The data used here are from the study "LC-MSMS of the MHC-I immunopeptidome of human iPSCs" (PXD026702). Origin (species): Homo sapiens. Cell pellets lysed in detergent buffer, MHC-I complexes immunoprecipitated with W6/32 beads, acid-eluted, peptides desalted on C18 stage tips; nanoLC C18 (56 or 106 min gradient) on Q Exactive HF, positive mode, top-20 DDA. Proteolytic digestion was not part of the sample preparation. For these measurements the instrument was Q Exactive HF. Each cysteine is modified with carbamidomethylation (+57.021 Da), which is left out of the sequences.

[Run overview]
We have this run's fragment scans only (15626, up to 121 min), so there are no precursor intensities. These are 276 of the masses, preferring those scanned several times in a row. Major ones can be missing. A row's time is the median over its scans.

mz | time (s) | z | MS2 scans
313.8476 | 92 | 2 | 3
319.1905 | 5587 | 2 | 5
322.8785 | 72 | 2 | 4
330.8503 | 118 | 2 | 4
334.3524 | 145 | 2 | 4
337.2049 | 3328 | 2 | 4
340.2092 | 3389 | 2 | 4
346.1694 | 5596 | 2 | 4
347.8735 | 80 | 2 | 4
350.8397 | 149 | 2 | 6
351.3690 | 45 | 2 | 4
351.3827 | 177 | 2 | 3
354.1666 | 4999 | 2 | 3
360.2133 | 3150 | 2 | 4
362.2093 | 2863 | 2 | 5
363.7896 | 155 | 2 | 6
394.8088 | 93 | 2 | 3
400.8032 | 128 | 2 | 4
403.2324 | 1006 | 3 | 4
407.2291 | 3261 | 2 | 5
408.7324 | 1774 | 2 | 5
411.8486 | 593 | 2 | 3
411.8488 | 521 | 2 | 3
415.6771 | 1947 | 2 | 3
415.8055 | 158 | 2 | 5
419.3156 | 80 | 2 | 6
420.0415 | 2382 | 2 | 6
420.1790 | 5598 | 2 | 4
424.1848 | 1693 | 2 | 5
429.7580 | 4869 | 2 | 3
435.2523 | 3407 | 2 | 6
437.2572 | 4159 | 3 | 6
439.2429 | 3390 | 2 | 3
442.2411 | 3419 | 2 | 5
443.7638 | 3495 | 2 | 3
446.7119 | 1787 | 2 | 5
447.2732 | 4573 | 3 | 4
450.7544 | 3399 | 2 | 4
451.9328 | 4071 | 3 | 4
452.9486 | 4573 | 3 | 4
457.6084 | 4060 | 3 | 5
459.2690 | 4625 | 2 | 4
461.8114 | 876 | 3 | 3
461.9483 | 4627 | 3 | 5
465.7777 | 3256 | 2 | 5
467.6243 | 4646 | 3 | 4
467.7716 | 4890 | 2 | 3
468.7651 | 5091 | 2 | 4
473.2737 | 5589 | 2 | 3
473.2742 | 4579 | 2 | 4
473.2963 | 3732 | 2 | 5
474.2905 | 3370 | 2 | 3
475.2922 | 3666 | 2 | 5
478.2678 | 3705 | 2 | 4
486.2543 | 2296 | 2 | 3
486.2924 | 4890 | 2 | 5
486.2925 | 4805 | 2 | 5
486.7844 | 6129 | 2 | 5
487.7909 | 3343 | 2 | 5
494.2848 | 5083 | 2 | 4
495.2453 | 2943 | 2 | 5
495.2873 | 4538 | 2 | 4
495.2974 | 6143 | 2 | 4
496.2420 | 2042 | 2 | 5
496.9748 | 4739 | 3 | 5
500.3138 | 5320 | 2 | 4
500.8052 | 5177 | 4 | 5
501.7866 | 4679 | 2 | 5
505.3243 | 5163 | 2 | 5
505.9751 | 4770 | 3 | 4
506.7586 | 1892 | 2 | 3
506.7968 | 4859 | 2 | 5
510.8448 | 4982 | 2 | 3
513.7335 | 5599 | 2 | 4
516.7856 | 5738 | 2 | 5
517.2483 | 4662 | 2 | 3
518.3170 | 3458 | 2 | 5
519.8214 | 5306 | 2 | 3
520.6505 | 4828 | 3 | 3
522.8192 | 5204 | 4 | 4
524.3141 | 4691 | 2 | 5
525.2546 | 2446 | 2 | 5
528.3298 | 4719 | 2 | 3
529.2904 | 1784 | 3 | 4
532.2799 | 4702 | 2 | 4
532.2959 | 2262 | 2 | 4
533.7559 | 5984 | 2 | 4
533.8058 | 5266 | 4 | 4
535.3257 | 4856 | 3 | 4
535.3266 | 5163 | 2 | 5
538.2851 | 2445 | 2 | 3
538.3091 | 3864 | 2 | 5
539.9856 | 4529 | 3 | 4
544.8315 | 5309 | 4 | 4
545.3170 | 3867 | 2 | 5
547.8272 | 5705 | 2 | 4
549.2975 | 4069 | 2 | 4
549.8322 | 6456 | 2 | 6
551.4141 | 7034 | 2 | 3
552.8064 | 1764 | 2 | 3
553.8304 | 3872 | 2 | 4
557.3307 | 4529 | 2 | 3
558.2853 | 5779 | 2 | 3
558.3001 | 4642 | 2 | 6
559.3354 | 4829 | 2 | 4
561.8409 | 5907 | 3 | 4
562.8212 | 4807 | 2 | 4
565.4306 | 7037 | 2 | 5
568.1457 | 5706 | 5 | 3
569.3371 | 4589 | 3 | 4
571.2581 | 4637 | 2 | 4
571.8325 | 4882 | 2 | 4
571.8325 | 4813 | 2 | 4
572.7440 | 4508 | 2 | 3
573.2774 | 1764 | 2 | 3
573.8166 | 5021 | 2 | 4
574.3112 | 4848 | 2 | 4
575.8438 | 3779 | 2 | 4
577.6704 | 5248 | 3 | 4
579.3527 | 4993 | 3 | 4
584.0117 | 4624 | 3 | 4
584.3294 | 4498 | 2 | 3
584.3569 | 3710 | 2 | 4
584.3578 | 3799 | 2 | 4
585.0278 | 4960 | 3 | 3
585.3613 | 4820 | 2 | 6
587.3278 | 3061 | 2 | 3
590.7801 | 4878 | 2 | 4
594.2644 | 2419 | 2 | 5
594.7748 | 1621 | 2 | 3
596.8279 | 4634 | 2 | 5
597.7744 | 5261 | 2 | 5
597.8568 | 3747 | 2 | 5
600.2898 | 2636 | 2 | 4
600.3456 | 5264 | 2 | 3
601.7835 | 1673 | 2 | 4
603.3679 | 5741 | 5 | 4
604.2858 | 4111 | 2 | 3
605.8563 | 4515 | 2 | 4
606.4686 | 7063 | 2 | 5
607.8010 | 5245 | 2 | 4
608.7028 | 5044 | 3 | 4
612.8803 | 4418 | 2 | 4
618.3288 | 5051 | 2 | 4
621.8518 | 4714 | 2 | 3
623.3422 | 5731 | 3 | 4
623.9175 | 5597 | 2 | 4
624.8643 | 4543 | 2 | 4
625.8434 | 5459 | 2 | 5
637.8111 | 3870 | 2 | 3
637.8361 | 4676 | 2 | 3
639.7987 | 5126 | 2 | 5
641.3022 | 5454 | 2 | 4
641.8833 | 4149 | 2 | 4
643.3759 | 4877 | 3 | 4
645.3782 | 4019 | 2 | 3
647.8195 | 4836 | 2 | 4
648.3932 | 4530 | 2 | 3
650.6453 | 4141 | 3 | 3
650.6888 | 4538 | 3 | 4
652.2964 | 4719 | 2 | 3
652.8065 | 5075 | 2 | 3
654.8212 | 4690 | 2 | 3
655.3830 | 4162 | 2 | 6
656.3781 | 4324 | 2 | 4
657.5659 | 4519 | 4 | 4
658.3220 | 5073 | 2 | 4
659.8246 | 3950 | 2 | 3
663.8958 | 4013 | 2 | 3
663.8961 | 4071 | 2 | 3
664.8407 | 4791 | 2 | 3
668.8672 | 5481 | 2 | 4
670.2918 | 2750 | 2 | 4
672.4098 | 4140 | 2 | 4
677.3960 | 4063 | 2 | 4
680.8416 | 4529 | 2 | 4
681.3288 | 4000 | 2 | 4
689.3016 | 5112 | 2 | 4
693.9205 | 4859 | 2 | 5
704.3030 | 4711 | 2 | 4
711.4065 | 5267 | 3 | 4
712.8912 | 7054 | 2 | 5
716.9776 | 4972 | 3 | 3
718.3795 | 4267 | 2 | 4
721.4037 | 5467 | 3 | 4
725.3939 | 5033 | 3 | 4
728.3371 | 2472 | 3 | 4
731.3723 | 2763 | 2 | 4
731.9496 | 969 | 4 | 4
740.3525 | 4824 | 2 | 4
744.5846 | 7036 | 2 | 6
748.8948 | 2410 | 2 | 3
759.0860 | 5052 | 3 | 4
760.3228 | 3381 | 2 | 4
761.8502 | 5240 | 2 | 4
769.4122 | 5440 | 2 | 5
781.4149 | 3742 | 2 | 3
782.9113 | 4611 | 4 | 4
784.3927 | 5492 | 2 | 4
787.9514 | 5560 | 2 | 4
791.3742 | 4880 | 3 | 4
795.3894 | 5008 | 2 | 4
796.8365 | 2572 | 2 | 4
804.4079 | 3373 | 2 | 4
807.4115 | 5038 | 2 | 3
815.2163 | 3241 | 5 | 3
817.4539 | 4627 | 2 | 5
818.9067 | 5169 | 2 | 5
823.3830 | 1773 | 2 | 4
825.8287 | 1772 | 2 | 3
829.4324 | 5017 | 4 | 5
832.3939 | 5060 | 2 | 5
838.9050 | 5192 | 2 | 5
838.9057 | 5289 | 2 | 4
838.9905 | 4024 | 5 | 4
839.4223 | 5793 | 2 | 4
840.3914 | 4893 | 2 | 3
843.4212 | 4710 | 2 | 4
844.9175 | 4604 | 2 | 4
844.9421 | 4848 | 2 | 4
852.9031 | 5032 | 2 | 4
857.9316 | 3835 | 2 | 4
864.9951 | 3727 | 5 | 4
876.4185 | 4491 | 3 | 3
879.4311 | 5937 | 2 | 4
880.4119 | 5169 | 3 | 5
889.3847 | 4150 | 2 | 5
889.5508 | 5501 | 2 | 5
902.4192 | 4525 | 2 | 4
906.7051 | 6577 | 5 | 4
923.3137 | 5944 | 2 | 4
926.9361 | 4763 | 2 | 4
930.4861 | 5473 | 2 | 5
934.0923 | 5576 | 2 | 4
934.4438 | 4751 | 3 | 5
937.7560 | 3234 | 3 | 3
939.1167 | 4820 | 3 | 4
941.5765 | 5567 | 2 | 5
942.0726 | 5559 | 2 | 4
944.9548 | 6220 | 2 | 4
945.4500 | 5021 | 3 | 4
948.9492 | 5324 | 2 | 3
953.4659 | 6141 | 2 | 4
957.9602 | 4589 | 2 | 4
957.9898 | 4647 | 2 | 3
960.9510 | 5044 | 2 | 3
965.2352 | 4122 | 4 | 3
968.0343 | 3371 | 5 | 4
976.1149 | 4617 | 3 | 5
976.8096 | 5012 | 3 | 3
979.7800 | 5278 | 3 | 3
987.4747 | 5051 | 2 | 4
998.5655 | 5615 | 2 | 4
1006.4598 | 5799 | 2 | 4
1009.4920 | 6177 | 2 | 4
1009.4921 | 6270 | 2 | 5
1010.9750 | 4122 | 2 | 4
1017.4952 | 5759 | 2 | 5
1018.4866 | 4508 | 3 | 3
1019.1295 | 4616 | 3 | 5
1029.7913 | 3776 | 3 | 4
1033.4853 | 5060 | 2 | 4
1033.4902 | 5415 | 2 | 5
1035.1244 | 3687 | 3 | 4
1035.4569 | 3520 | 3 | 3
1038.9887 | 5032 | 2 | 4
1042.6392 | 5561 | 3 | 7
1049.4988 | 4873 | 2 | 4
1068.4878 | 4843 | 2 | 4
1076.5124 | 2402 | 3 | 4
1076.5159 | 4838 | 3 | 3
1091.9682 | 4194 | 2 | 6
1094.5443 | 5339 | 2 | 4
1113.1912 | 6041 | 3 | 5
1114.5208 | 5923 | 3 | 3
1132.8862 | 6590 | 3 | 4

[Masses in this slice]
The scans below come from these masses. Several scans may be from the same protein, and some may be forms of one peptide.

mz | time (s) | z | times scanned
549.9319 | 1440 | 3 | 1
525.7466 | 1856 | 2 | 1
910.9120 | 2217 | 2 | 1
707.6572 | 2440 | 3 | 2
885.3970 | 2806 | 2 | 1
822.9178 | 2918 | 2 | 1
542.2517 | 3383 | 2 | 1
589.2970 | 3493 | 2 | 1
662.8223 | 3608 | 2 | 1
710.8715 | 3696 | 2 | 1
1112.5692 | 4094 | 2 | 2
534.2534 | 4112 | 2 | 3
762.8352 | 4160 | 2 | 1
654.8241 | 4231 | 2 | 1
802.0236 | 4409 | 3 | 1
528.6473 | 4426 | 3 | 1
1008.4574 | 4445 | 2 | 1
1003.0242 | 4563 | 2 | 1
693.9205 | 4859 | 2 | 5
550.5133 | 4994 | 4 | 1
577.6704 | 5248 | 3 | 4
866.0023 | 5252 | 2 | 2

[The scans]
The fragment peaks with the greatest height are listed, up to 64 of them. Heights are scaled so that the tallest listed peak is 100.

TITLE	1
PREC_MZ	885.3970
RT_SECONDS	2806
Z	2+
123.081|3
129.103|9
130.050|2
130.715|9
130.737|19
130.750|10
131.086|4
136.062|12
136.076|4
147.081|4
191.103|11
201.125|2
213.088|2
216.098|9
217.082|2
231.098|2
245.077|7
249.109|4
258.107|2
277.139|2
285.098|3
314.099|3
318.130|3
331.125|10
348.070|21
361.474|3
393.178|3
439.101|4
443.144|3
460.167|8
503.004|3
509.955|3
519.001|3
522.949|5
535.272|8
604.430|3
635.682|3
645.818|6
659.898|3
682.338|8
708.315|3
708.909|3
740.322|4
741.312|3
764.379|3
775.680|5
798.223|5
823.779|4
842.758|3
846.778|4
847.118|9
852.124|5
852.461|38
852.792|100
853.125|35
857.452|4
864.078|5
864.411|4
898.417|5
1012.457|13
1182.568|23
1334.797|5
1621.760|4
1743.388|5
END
Interpreted peaks:
* 1182.57 = y11
* 1012.46 = y9
* 191.10 = y2
* 331.13 = b3
* 216.10 = b2
* 682.34 = y6
* 460.17 = b4
* 535.27 = y5
* 898.42 = y8
* 740.32 = b7-H2O
* 741.31 = b7-NH3
* 443.14 = b4-NH3
* 318.13 = SET internal
* 314.10 = b3-NH3
Proposed peptides: {"TNDEQGLNSEFKSETA": "99%"}

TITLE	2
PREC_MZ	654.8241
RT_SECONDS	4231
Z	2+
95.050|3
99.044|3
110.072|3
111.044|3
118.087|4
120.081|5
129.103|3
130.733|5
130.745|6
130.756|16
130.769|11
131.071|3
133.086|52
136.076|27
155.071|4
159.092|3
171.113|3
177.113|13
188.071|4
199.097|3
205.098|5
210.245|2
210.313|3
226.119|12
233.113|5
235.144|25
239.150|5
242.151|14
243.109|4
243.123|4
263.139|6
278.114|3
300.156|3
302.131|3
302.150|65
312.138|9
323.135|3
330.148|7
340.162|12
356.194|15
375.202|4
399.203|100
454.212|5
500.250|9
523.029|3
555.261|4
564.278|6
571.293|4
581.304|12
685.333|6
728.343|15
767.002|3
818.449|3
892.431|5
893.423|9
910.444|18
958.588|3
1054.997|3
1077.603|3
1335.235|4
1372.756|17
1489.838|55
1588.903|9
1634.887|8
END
Interpreted peaks:
* 399.20 = y3
* 302.15 = y2
* 910.44 = b8
* 356.19 = b3
* 728.34 = y6
* 242.15 = b2
* 226.12 = PQ internal
* 581.30 = b5
* 340.16 = QNP internal
* 312.14 = PMT-H2O internal
* 893.42 = b8-NH3
* 500.25 = y4
* 330.15 = PMT internal
* 564.28 = b5-NH3
* 892.43 = b8-H2O
* 205.10 = y1
* 454.21 = PQPM internal
* 555.26 = PQPMT internal
* 243.11 = QN internal
* 159.09 = immonium W
Proposed peptides: {"LQNPQPMTPPW": "99%"}

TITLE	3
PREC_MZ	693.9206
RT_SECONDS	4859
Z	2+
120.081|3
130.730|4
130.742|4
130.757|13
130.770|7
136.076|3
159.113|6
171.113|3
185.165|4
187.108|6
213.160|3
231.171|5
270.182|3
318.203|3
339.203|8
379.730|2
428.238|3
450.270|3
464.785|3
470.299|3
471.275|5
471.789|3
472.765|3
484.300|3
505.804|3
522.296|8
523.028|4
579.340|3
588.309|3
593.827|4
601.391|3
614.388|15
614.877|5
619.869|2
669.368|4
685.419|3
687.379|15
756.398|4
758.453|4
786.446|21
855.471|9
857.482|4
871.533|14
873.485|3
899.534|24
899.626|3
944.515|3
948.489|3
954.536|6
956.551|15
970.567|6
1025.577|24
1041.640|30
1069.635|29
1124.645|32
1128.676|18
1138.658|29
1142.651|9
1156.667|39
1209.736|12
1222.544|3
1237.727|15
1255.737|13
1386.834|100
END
Interpreted peaks:
* 1386.83 = p
* 1156.67 = b11
* 1041.64 = a10
* 1069.64 = b10
* 1138.66 = b11-H2O
* 899.53 = b8
* 786.45 = b7
* 1128.68 = a11
* 1237.73 = b12-H2O
* 956.55 = b9
* 687.38 = b6
* 871.53 = a8
* 1255.74 = b12
* 231.17 = y2
* 669.37 = b6-H2O
* 758.45 = a7
* 588.31 = b5
* 601.39 = y6
* 318.20 = y3
* 270.18 = VLG internal
* 470.30 = y5-H2O
* 450.27 = b8 2+
* 213.16 = y2-H2O
Proposed peptides: {"(ac)-SRSSKVVLGLSVL": "60%", "SRSSK(ac)VVLGLSVL": "35%"}
Too few site-determining ions to place the modification firmly.

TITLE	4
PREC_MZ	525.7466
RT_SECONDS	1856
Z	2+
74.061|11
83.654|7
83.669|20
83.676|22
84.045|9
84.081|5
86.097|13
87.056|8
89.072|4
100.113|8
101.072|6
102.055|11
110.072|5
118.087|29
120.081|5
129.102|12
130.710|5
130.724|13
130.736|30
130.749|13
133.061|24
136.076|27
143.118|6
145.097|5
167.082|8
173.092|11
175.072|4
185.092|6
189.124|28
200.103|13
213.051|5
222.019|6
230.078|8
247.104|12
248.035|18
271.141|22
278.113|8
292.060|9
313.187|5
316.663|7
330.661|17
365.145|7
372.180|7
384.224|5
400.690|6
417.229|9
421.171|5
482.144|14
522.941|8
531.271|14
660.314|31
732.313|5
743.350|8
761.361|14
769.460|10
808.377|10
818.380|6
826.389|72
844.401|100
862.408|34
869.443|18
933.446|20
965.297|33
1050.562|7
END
Interpreted peaks:
* 136.08 = immonium Y
* 133.06 = y1
* 271.14 = b3
* 200.10 = b2
* 86.10 = immonium L/I
* 247.10 = y2
* 102.06 = immonium E
* 84.05 = immonium E-H2O
* 230.08 = y2-NH3
* 87.06 = immonium N
* 101.07 = immonium Q
* 384.22 = b4
Proposed peptides: {"AQALQEYNN": "90%"}

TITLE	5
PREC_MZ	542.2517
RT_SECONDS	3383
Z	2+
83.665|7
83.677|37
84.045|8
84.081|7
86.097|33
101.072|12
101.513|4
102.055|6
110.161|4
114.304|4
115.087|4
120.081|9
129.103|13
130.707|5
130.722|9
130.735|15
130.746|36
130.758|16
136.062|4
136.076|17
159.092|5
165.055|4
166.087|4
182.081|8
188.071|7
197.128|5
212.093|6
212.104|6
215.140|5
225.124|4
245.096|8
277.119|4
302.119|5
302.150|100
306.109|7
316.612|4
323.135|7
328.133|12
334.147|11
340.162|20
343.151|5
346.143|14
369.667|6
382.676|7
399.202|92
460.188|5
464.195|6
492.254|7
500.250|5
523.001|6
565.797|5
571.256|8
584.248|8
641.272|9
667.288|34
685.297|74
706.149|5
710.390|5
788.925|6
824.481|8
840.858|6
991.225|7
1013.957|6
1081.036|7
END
Compared with scan 2, this peptide measures about 225.14 Da lighter. Recurring here: scan 2's y2, y3 and y4. Moved by the same mass: that scan's b8 to 685.30 (b6 here).
Interpreted peaks:
* 302.15 = y2
* 399.20 = y3
* 685.30 = b6
* 667.29 = b6-H2O
* 340.16 = b3
* 346.14 = PM(ox)T internal
* 328.13 = PM(ox)T-H2O internal
* 101.07 = immonium Q
* 571.26 = PQPM(ox)T internal
* 245.10 = PM(ox) internal
* 584.25 = b5
* 84.05 = immonium Q-NH3
* 323.14 = b3-NH3
* 212.10 = b2
* 500.25 = y4
* 159.09 = immonium W
Proposed peptides: {"NPQPM(ox)TPPW": "99%"}

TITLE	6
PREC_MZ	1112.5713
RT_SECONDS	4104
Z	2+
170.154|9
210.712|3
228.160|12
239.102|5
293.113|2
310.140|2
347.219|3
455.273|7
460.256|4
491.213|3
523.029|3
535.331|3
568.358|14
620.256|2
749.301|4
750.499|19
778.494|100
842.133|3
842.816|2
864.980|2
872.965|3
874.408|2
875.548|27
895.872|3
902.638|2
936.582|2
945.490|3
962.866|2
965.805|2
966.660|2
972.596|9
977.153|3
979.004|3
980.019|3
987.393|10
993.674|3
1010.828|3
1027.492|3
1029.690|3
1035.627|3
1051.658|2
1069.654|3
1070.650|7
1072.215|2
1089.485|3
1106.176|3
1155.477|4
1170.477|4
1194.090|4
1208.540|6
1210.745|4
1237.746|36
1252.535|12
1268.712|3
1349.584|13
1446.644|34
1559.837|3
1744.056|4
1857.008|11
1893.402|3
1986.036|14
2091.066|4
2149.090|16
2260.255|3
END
Interpreted peaks:
* 778.49 = b7
* 1237.75 = b12
* 1446.64 = y13
* 875.55 = b8
* 750.50 = a7
* 2149.09 = b19
* 1986.04 = b18
* 568.36 = b5
* 1349.58 = y12
* 1252.54 = y11
* 1857.01 = b17
* 987.39 = y8
* 972.60 = b9
* 455.27 = b4
* 239.10 = y2
* 1155.48 = y10
* 460.26 = PPPPA internal
* 749.30 = PETYEE internal
* 1069.65 = b10
* 535.33 = b10 2+
* 491.21 = PETY internal
* 620.26 = PETYE internal
* 293.11 = YE internal
Proposed peptides: {"GIQRIPLPPPPAPETYEEYG": "99%"}

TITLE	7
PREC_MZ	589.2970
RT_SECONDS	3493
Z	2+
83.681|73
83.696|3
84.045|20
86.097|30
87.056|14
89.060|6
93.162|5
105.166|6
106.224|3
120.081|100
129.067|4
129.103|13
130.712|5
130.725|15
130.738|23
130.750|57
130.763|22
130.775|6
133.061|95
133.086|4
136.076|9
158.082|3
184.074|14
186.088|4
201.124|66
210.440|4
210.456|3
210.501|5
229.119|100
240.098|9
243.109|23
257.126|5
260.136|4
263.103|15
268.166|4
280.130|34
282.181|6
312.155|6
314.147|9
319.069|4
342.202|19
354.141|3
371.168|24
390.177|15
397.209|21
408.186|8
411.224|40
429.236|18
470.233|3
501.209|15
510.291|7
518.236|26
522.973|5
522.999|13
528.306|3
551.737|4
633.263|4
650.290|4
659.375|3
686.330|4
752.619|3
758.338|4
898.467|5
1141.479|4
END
Interpreted peaks:
* 120.08 = immonium F
* 229.12 = b2
* 133.06 = y1
* 201.12 = a2
* 411.22 = b4-H2O
* 280.13 = y2
* 86.10 = immonium L/I
* 518.24 = y4-H2O
* 371.17 = GGQQ internal
* 243.11 = GGQ internal
* 84.05 = immonium E-H2O
* 342.20 = b3
* 429.24 = b4
* 390.18 = y3-H2O
* 263.10 = y2-NH3
* 87.06 = immonium N
* 314.15 = GQQ internal
* 408.19 = y3
* 510.29 = b5-H2O
* 257.13 = QQ internal
* 898.47 = b9
* 186.09 = GQ internal
* 633.26 = y6-NH3
* 650.29 = y6
* 528.31 = b5
Proposed peptides: {"VELSVGGQQFN": "99%"}

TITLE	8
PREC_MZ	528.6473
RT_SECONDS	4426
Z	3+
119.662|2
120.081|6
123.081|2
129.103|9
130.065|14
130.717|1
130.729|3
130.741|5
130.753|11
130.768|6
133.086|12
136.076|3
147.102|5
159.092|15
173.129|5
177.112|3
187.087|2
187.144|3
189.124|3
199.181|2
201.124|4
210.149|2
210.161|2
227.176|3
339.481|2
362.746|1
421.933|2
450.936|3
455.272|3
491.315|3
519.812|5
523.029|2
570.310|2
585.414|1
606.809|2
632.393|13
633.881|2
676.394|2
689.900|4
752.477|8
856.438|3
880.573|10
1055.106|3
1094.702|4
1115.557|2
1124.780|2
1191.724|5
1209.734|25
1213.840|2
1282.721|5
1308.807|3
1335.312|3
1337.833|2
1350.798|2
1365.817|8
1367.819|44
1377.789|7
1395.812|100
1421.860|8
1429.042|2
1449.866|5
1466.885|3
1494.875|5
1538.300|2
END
Interpreted peaks:
* 1395.81 = b12
* 1367.82 = a12
* 1209.73 = b11
* 159.09 = immonium W
* 880.57 = b8
* 752.48 = b7
* 1377.79 = b12-H2O
* 1191.72 = b11-H2O
* 1494.88 = b13
* 1094.70 = b10
* 689.90 = b12-NH3 2+
* 189.12 = y2
* 491.32 = b9 2+
* 1466.89 = a13
* 455.27 = b4
Proposed peptides: {"(ac)-AGRKLALKTIDWVA": "99%"}

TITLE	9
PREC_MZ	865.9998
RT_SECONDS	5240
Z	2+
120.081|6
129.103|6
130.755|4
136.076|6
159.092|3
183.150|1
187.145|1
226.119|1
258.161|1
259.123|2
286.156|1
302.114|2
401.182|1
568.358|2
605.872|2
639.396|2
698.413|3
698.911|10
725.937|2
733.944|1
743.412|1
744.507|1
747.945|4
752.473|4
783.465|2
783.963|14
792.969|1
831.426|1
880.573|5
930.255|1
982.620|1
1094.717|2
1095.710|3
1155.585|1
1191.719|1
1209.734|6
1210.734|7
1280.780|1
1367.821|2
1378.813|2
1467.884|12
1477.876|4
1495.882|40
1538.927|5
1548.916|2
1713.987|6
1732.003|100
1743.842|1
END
Relative to scan 8, this peptide measures about 147.06 Da heavier. Shared peaks include scan 8's b7, b8, b10 and b11.
Interpreted peaks:
* 1210.73 = b11 M+1
* 1209.73 = b11
* 120.08 = immonium F
* 880.57 = b8
* 747.95 = b13 2+
* 752.47 = b7
* 159.09 = immonium W
* 698.41 = b12 2+
* 1094.72 = b10
* 639.40 = b6
* 783.47 = b14 2+
* 568.36 = b5
* 1191.72 = b11-H2O
Proposed peptides: {"(ac)-AGRKLALKTIDWVAF": "95%", "AGRK(ac)LALKTIDWVAF": "5%"}
Too few site-determining ions to place the modification firmly.

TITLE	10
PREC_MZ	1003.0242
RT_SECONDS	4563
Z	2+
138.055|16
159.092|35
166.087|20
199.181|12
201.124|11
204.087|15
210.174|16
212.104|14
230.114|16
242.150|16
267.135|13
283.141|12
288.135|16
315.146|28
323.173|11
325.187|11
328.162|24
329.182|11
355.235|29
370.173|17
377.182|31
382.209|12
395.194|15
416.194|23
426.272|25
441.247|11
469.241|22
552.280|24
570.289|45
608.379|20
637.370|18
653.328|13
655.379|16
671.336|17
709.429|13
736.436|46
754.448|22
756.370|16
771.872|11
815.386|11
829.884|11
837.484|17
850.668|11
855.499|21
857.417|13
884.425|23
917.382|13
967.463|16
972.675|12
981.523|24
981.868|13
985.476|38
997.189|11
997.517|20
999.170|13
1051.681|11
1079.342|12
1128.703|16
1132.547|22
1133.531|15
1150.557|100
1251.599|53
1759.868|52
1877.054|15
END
Interpreted peaks:
* 1150.56 = y10
* 1251.60 = y11
* 736.44 = b7-H2O
* 570.29 = PSGQVT internal
* 159.09 = immonium W
* 377.18 = y3-H2O
* 355.24 = b3
* 426.27 = b4
* 328.16 = QAQ internal
* 416.19 = TWQ internal
* 1132.55 = y10-H2O
* 469.24 = PSGQV internal
* 754.45 = b7
* 855.50 = b8
* 166.09 = y1
* 637.37 = b6-H2O
* 370.17 = PSGQ internal
* 837.48 = b8-H2O
* 655.38 = b6
* 1133.53 = y10-NH3
* 395.19 = y3
* 267.14 = y2
* 199.18 = a2
* 329.18 = QTV internal
* 441.25 = IQAQ internal
Proposed peptides: {"LIQAQTVTPSGQVTWQTF": "90%"}

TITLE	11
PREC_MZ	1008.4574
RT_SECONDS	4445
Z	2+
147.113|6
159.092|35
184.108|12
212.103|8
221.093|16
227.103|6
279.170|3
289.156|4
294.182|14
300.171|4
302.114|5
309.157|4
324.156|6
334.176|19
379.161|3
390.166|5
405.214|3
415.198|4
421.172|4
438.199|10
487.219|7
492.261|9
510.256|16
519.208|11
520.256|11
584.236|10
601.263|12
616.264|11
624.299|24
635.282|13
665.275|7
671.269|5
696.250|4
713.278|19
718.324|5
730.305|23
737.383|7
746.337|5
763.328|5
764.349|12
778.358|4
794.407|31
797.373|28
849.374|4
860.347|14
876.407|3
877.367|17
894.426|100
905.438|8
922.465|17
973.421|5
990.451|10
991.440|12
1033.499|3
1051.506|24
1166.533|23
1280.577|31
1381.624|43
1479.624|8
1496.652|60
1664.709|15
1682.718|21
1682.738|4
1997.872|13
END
Interpreted peaks:
* 1496.65 = y13
* 1381.62 = y12
* 159.09 = immonium W
* 794.41 = y7
* 1280.58 = y11
* 1051.51 = y9
* 624.30 = y5
* 1166.53 = y10
* 334.18 = b3
* 922.47 = y8
* 510.26 = y4
* 221.09 = b2
* 1664.71 = y14-H2O
* 294.18 = y2
* 635.28 = b5
* 520.26 = b4
* 492.26 = a4
* 905.44 = y8-NH3
* 1479.62 = y13-NH3
* 737.38 = y6
* 147.11 = y1
* 302.11 = WD internal
* 718.32 = b6-H2O
* 1682.74 = y14
* 300.17 = LW internal
* 415.20 = LWD internal
* 405.21 = y3-H2O
* 1033.50 = y9-H2O
Proposed peptides: {"YGLWDTNDEQGLNSEFK": "99%"}

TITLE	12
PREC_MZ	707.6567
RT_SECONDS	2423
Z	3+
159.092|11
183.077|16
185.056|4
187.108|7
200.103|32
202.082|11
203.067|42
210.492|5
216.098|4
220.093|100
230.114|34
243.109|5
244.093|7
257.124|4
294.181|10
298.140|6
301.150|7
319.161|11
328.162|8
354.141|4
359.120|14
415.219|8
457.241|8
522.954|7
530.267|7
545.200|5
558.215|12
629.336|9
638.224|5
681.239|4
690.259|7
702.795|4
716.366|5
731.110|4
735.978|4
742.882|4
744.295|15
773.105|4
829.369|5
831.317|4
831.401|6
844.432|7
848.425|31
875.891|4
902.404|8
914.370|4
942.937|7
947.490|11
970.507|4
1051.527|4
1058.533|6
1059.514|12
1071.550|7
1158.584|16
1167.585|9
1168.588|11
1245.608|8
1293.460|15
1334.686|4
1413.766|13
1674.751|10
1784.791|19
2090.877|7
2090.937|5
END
Interpreted peaks:
* 220.09 = y2
* 203.07 = y2-NH3
* 200.10 = b2
* 848.43 = y8
* 1784.79 = b17-H2O
* 183.08 = b2-NH3
* 744.30 = b6
* 359.12 = QDD internal
* 558.22 = b5
* 202.08 = y2-H2O
* 319.16 = y3
* 159.09 = immonium W
* 947.49 = y9
* 1674.75 = b16
* 328.16 = b3
* 187.11 = VS internal
* 244.09 = QD internal
* 301.15 = y3-H2O
* 1058.53 = y10-NH3
* 831.40 = y8-NH3
* 545.20 = QDDW internal
* 829.37 = b16-NH3 2+
* 243.11 = GGQ internal
* 257.12 = QQ internal
* 914.37 = b8-H2O
* 216.10 = SQ internal
Proposed peptides: {"AQQDDWSTGGQVSRASQVSN": "99%"}

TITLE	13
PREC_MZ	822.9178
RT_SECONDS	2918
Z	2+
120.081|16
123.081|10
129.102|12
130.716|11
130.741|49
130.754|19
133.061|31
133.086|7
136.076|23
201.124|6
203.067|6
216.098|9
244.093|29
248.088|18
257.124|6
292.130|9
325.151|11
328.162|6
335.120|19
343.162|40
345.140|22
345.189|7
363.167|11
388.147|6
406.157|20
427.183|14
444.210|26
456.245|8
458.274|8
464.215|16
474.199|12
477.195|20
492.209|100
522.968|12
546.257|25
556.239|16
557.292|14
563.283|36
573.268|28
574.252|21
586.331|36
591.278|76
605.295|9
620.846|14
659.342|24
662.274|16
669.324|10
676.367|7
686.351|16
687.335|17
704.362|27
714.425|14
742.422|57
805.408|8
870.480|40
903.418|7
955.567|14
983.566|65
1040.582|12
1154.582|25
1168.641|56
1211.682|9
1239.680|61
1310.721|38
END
Interpreted peaks:
* 983.57 = b10
* 1239.68 = b13
* 742.42 = b7
* 1168.64 = b12
* 870.48 = b9
* 1310.72 = b14
* 586.33 = b5
* 133.06 = y1
* 345.14 = AASD internal
* 477.20 = y5
* 406.16 = y4
* 335.12 = y3
* 248.09 = y2
* 662.27 = y7
* 955.57 = a10
* 714.43 = a7
* 1040.58 = b11
* 1211.68 = a13
* 458.27 = b4
* 903.42 = y10
* 345.19 = b3
* 328.16 = b3-NH3
* 257.12 = GQA internal
* 388.15 = y4-H2O
Proposed peptides: {"TSRLQGVGALGQAASDN": "99%"}

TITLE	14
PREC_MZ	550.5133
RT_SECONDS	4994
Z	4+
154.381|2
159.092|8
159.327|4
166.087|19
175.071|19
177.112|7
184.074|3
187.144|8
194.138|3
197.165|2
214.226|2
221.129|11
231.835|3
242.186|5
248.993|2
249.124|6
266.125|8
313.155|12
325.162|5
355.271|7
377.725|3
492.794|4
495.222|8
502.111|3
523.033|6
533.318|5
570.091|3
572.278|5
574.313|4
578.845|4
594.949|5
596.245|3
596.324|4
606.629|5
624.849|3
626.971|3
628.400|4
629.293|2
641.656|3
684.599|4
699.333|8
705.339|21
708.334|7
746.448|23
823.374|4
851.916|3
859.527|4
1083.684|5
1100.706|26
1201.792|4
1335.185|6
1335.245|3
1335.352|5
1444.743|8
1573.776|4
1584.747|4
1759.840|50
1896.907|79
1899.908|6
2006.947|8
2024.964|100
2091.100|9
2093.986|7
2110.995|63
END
Interpreted peaks:
* 2024.96 = y18
* 1896.91 = y16
* 1759.84 = y15
* 175.07 = b2
* 166.09 = y1
* 313.16 = y2
* 221.13 = TF-CO internal
* 2006.95 = y18-H2O
* 159.09 = immonium W
* 266.13 = GAH internal
* 1444.74 = y12
* 2093.99 = y19-H2O
* 249.12 = TF internal
* 1573.78 = y13
* 851.92 = y14 2+
Proposed peptides: {"SSGAHGEEGSARMWKTLTFF": "90%"}

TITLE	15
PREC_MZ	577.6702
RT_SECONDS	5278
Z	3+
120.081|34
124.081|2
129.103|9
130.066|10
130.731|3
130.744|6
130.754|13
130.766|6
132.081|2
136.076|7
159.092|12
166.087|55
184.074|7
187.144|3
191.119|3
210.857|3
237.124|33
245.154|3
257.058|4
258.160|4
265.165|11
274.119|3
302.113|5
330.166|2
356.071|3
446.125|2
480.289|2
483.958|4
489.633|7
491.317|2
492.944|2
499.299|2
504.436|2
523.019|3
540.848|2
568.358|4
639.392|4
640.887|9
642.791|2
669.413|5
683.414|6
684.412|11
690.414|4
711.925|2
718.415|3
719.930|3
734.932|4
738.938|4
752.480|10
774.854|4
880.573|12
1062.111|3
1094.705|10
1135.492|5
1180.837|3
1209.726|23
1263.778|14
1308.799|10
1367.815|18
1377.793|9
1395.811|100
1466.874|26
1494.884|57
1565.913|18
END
The same neutral mass as scan 9, in a different charge state. The peaks in common include scan 9's b5, b6, b7, b8, b10 and b11.
Interpreted peaks:
* 1395.81 = b12
* 1494.88 = b13
* 166.09 = y1
* 120.08 = immonium F
* 237.12 = y2
* 1209.73 = b11
* 1367.82 = a12
* 1565.91 = b14
* 880.57 = b8
* 159.09 = immonium W
* 1094.71 = b10
* 752.48 = b7
* 1377.79 = b12-H2O
* 302.11 = DW internal
* 738.94 = b13-H2O 2+
* 568.36 = b5
* 639.39 = b6
* 274.12 = DW-CO internal
* 491.32 = b9 2+
* 330.17 = TID internal
Proposed peptides: {"(ac)-AGRKLALKTIDWVAF": "98%"}

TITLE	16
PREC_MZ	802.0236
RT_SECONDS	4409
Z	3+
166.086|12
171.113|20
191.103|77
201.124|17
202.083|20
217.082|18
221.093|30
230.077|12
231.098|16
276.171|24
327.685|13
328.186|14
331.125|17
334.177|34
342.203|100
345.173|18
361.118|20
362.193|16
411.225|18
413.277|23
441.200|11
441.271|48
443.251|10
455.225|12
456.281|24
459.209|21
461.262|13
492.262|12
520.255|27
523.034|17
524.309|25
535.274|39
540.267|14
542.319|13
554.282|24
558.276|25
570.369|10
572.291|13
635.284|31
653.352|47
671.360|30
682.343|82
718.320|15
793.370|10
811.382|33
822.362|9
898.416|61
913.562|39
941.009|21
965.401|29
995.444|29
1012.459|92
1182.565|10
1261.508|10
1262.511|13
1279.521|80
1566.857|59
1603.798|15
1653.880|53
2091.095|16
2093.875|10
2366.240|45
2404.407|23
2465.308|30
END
Against scan 11, the neutral mass is about 388.15 Da heavier. The peaks in common include that scan's b2, b3, b4 and b5. Moved by the same mass: that scan's y1 to 535.27 (y5 here), y2 to 682.34 (y6 here), y4 to 898.42 (y8 here), y5 to 1012.46 (y9 here), y7 to 1182.57 (y11 here).
Interpreted peaks:
* 1012.46 = y9
* 682.34 = y6
* 1279.52 = b11
* 191.10 = y2
* 898.42 = y8
* 535.27 = y5
* 334.18 = b3
* 811.38 = y7
* 635.28 = b5
* 221.09 = b2
* 965.40 = b8
* 520.26 = b4
* 276.17 = FK internal
* 171.11 = GL internal
* 202.08 = NS internal
* 217.08 = DT internal
* 331.13 = DTN internal
* 231.10 = ET internal
* 718.32 = b6-H2O
* 1262.51 = b11-H2O M+1
* 230.08 = ND internal
* 492.26 = a4
* 441.20 = y8-NH3 2+
* 793.37 = y7-H2O
* 1261.51 = b11-H2O
* 1182.57 = y11
Proposed peptides: {"YGLWDTNDEQGLNSEFKSETA": "99%"}

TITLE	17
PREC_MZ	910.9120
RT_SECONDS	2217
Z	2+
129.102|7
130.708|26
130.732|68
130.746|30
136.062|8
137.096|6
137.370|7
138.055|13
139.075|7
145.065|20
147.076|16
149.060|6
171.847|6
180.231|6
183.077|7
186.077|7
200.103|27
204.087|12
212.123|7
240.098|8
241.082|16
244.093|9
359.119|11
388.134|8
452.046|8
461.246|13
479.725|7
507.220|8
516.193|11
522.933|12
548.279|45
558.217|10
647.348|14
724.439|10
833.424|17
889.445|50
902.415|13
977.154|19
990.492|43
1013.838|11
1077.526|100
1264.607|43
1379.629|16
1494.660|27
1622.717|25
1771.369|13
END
Against scan 12, this peptide measures about 300.14 Da lighter. The peaks in common include that scan's b2 and b5. Moved by the same mass: that scan's y8 to 548.28 (y5 here), y9 to 647.35 (y6 here).
Interpreted peaks:
* 1077.53 = y11
* 889.45 = y9
* 548.28 = y5
* 990.49 = y10
* 200.10 = b2
* 147.08 = y1
* 647.35 = y6
* 461.25 = y4
* 359.12 = QDD internal
* 558.22 = b5
* 183.08 = b2-NH3
Proposed peptides: {"AQQDDWSTGGQVSRASQ": "99%"}

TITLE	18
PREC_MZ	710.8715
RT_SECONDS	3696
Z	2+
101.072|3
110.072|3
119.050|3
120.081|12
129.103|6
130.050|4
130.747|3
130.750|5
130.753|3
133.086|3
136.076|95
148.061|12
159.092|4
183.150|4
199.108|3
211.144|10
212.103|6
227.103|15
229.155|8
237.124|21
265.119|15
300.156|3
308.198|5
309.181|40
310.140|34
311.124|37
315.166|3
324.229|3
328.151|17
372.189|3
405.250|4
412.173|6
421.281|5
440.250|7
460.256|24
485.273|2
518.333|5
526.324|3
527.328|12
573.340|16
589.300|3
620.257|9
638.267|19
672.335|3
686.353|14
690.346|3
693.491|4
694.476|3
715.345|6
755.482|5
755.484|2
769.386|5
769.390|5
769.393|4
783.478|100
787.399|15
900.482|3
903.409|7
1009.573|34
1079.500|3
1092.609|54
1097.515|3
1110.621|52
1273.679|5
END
Interpreted peaks:
* 783.48 = b8
* 136.08 = immonium Y
* 1092.61 = b11-H2O
* 1110.62 = b11
* 311.12 = y2
* 310.14 = PET-H2O internal
* 1009.57 = b10
* 460.26 = PPPPA internal
* 237.12 = TY-CO internal
* 638.27 = y5
* 328.15 = PET internal
* 227.10 = PE internal
* 265.12 = TY internal
* 148.06 = y1
* 211.14 = b2
* 620.26 = y5-H2O
* 903.41 = y8
* 412.17 = y3
* 421.28 = b4
* 308.20 = PLP internal
* 1273.68 = b12
* 755.48 = a8
* 518.33 = b5
* 183.15 = a2
* 130.05 = y1-H2O
* 405.25 = PLPP internal
* 1079.50 = y10-H2O
* 589.30 = PPPAPE internal
* 324.23 = b3
* 199.11 = PE-CO internal
* 1097.52 = y10
Proposed peptides: {"IPLPPPPAPETYE": "99%"}

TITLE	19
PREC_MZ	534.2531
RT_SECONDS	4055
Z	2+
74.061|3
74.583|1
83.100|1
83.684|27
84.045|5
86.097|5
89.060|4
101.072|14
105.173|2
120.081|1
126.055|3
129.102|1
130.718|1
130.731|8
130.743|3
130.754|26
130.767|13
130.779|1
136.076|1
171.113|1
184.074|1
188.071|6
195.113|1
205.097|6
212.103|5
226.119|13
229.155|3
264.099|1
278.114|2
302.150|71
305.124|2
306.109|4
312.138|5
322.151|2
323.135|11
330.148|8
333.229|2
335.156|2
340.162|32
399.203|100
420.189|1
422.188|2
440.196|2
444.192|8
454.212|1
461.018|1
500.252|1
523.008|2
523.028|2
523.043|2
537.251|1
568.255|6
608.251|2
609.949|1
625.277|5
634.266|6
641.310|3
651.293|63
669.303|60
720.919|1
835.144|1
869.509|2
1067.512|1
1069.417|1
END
Relative to scan 5, the neutral mass is about 16.00 Da lighter. Recurring here: that scan's b2, b3, y2, y3 and y4. Moved by the same mass: scan 5's b5 to 568.26, b6 to 669.30.
Interpreted peaks:
* 399.20 = y3
* 302.15 = y2
* 651.29 = b6-H2O
* 669.30 = b6
* 340.16 = b3
* 101.07 = immonium Q
* 226.12 = PQ internal
* 323.14 = b3-NH3
* 330.15 = PMT internal
* 205.10 = y1
* 568.26 = b5
* 312.14 = PMT-H2O internal
* 84.05 = immonium Q-NH3
* 212.10 = b2
* 641.31 = a6
* 74.06 = immonium T
* 322.15 = b3-H2O
* 454.21 = PQPM internal
* 500.25 = y4
* 420.19 = b4-NH3
* 195.11 = PP internal
Proposed peptides: {"NPQPMTPPW": "99%"}

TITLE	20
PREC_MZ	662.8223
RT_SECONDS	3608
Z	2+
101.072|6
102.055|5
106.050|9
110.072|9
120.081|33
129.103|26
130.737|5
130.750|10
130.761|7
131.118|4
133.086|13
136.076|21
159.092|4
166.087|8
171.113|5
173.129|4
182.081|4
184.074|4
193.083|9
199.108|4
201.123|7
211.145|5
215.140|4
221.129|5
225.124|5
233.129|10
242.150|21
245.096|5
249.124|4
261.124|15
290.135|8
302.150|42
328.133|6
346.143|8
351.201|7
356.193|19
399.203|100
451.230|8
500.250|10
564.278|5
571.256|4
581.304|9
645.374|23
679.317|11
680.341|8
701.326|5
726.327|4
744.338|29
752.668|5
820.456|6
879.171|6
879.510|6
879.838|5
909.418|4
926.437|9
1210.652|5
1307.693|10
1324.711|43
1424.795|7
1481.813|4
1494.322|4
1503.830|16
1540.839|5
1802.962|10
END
Against scan 2, this peptide measures about 16.00 Da heavier. Recurring here: scan 2's b2, b3, b5, y2, y3 and y4. Shifted by that mass: that scan's b8 to 926.44, y6 to 744.34.
Interpreted peaks:
* 399.20 = y3
* 302.15 = y2
* 744.34 = y6
* 242.15 = b2
* 356.19 = b3
* 500.25 = y4
* 581.30 = b5
* 926.44 = b8
* 346.14 = PM(ox)T internal
* 680.34 = y6-CH4SO
* 101.07 = immonium Q
* 328.13 = PM(ox)T-H2O internal
* 564.28 = b5-NH3
* 225.12 = b2-NH3
* 909.42 = b8-NH3
* 726.33 = y6-H2O
* 159.09 = immonium W
* 571.26 = PQPM(ox)T internal
Proposed peptides: {"LQNPQPM(ox)TPPW": "99%"}

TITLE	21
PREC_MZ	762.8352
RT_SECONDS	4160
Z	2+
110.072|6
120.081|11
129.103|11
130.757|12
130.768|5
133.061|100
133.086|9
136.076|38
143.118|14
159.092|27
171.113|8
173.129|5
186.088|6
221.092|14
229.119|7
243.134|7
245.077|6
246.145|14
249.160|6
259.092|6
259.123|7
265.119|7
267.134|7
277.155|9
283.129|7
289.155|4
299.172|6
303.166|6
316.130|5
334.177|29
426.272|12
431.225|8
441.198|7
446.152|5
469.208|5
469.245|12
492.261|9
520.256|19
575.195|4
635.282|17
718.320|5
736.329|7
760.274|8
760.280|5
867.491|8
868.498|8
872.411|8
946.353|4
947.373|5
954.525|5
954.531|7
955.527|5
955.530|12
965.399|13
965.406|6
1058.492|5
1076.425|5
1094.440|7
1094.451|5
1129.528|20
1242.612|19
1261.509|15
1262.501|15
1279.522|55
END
Relative to scan 11, this peptide measures about 491.24 Da lighter. The peaks in common include that scan's b2, b3, b4 and b5. Shifted by that mass: scan 11's y6 to 246.15 (y2 here), y7 to 303.17 (y3 here), y8 to 431.23 (y4 here).
Interpreted peaks:
* 133.06 = y1
* 1279.52 = b11
* 136.08 = immonium Y
* 334.18 = b3
* 159.09 = immonium W
* 520.26 = b4
* 635.28 = b5
* 1262.50 = b11-NH3
* 1261.51 = b11-H2O
* 221.09 = b2
* 143.12 = GL-CO internal
* 246.15 = y2
* 965.40 = b8
* 492.26 = a4
* 171.11 = GL internal
* 431.23 = y4
* 1094.44 = b9
* 229.12 = y2-NH3
* 736.33 = b6
* 186.09 = QG internal
* 299.17 = QGL internal
* 303.17 = y3
* 245.08 = DE internal
* 446.15 = DTND internal
* 1076.43 = b9-H2O
* 718.32 = b6-H2O
Proposed peptides: {"YGLWDTNDEQGLN": "99%"}

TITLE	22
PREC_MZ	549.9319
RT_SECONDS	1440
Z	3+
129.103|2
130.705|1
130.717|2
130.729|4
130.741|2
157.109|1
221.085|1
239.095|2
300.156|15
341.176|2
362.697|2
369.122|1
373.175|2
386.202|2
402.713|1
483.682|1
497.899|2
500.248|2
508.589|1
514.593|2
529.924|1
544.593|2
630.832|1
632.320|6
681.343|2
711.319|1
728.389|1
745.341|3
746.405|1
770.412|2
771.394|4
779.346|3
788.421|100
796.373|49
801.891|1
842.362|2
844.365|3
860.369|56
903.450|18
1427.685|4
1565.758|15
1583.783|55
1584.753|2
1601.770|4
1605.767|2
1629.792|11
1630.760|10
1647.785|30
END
Interpreted peaks:
* 788.42 = y7
* 860.37 = b6
* 796.37 = b6-CH4SO
* 1647.79 = p
* 903.45 = y8
* 771.39 = y7-NH3
* 745.34 = b5
* 373.18 = b5 2+
* 842.36 = b6-H2O
* 770.41 = y7-H2O
* 681.34 = b5-CH4SO
* 386.20 = y7-NH3 2+
* 157.11 = y1-H2O
Proposed peptides: {"(ac)-M(ox)QRRDDPAARMSR": "60%", "anything else": "40%"}

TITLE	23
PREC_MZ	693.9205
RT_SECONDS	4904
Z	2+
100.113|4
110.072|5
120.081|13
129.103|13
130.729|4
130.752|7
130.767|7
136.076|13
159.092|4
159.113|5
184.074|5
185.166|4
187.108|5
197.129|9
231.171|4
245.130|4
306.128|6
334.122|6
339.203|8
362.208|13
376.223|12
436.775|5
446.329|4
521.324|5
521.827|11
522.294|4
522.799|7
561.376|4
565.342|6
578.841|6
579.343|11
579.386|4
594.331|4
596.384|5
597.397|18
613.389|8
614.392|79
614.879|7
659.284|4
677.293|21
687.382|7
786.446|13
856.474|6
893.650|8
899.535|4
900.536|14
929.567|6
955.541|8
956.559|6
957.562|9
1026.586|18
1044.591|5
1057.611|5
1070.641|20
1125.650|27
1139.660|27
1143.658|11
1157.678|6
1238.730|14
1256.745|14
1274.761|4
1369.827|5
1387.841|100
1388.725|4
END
Interpreted peaks:
* 786.45 = b7
* 687.38 = b6
* 578.84 = b11 2+
* 956.56 = b9
* 899.54 = b8
* 231.17 = y2
Proposed peptides: {"(ac)-SRSSKVVLGLSVL": "90%"}

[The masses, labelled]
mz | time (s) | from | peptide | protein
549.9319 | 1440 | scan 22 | (ac)-M(ox)QRRDDPAARMSR (uncertain) | KHDRBS1, if the peptide is right
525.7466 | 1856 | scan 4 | AQALQEYNN | EIF3H
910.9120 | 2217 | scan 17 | AQQDDWSTGGQVSRASQ | SCYL1
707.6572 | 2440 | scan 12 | AQQDDWSTGGQVSRASQVSN | SCYL1
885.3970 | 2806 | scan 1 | TNDEQGLNSEFKSETA | YLPM1
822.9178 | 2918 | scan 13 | TSRLQGVGALGQAASDN | NOMO2 (or a close relative)
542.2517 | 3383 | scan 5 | NPQPM(ox)TPPW | WDR83OS
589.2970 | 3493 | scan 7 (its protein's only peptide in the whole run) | VELSVGGQQFN | STAU1 (rests on one peptide)
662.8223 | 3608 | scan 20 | LQNPQPM(ox)TPPW | WDR83OS
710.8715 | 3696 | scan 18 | IPLPPPPAPETYE | KHDRBS1
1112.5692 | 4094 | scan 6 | GIQRIPLPPPPAPETYEEYG | KHDRBS1
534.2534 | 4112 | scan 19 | NPQPMTPPW | WDR83OS
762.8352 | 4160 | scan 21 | YGLWDTNDEQGLN | YLPM1
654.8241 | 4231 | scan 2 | LQNPQPMTPPW | WDR83OS
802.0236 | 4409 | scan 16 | YGLWDTNDEQGLNSEFKSETA | YLPM1
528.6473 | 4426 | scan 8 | (ac)-AGRKLALKTIDWVA | ATP5PD
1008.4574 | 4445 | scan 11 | YGLWDTNDEQGLNSEFK | YLPM1
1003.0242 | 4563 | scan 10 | LIQAQTVTPSGQVTWQTF | SP3
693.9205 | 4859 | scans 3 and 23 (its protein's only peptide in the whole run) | (ac)-SRSSKVVLGLSVL | PET117 (rests on one peptide)
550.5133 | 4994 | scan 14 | SSGAHGEEGSARMWKTLTFF | COX6A1
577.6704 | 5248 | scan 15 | (ac)-AGRKLALKTIDWVAF | ATP5PD
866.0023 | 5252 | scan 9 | (ac)-AGRKLALKTIDWVAF (site uncertain) | ATP5PD

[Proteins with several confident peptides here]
- Scans 1, 11, 16 and 21: 4 peptides of YLP motif-containing protein 1 (YLPM1, P49750). These scans cover residues 1580-1600 of its 2146 residues.
- Scans 2, 5, 19 and 20: 2 peptides of PAT complex subunit Asterix (WDR83OS, Q9Y284). These scans cover residues 96-106 of its 106 residues.
- Scans 6 and 18: 2 peptides of KH domain-containing, RNA-binding, signal transduction-associated protein 1 (KHDRBS1, Q07666). These scans cover residues 351-370 of its 443 residues. Scan 22 may belong here too.
- Scans 8, 9 and 15: 2 peptides of ATP synthase peripheral stalk subunit d, mitochondrial (ATP5PD, O75947). These scans cover residues 2-16 of its 161 residues.
- Scans 12 and 17: 2 peptides of N-terminal kinase-like protein (SCYL1, Q96KG9). These scans cover residues 661-680 of its 808 residues.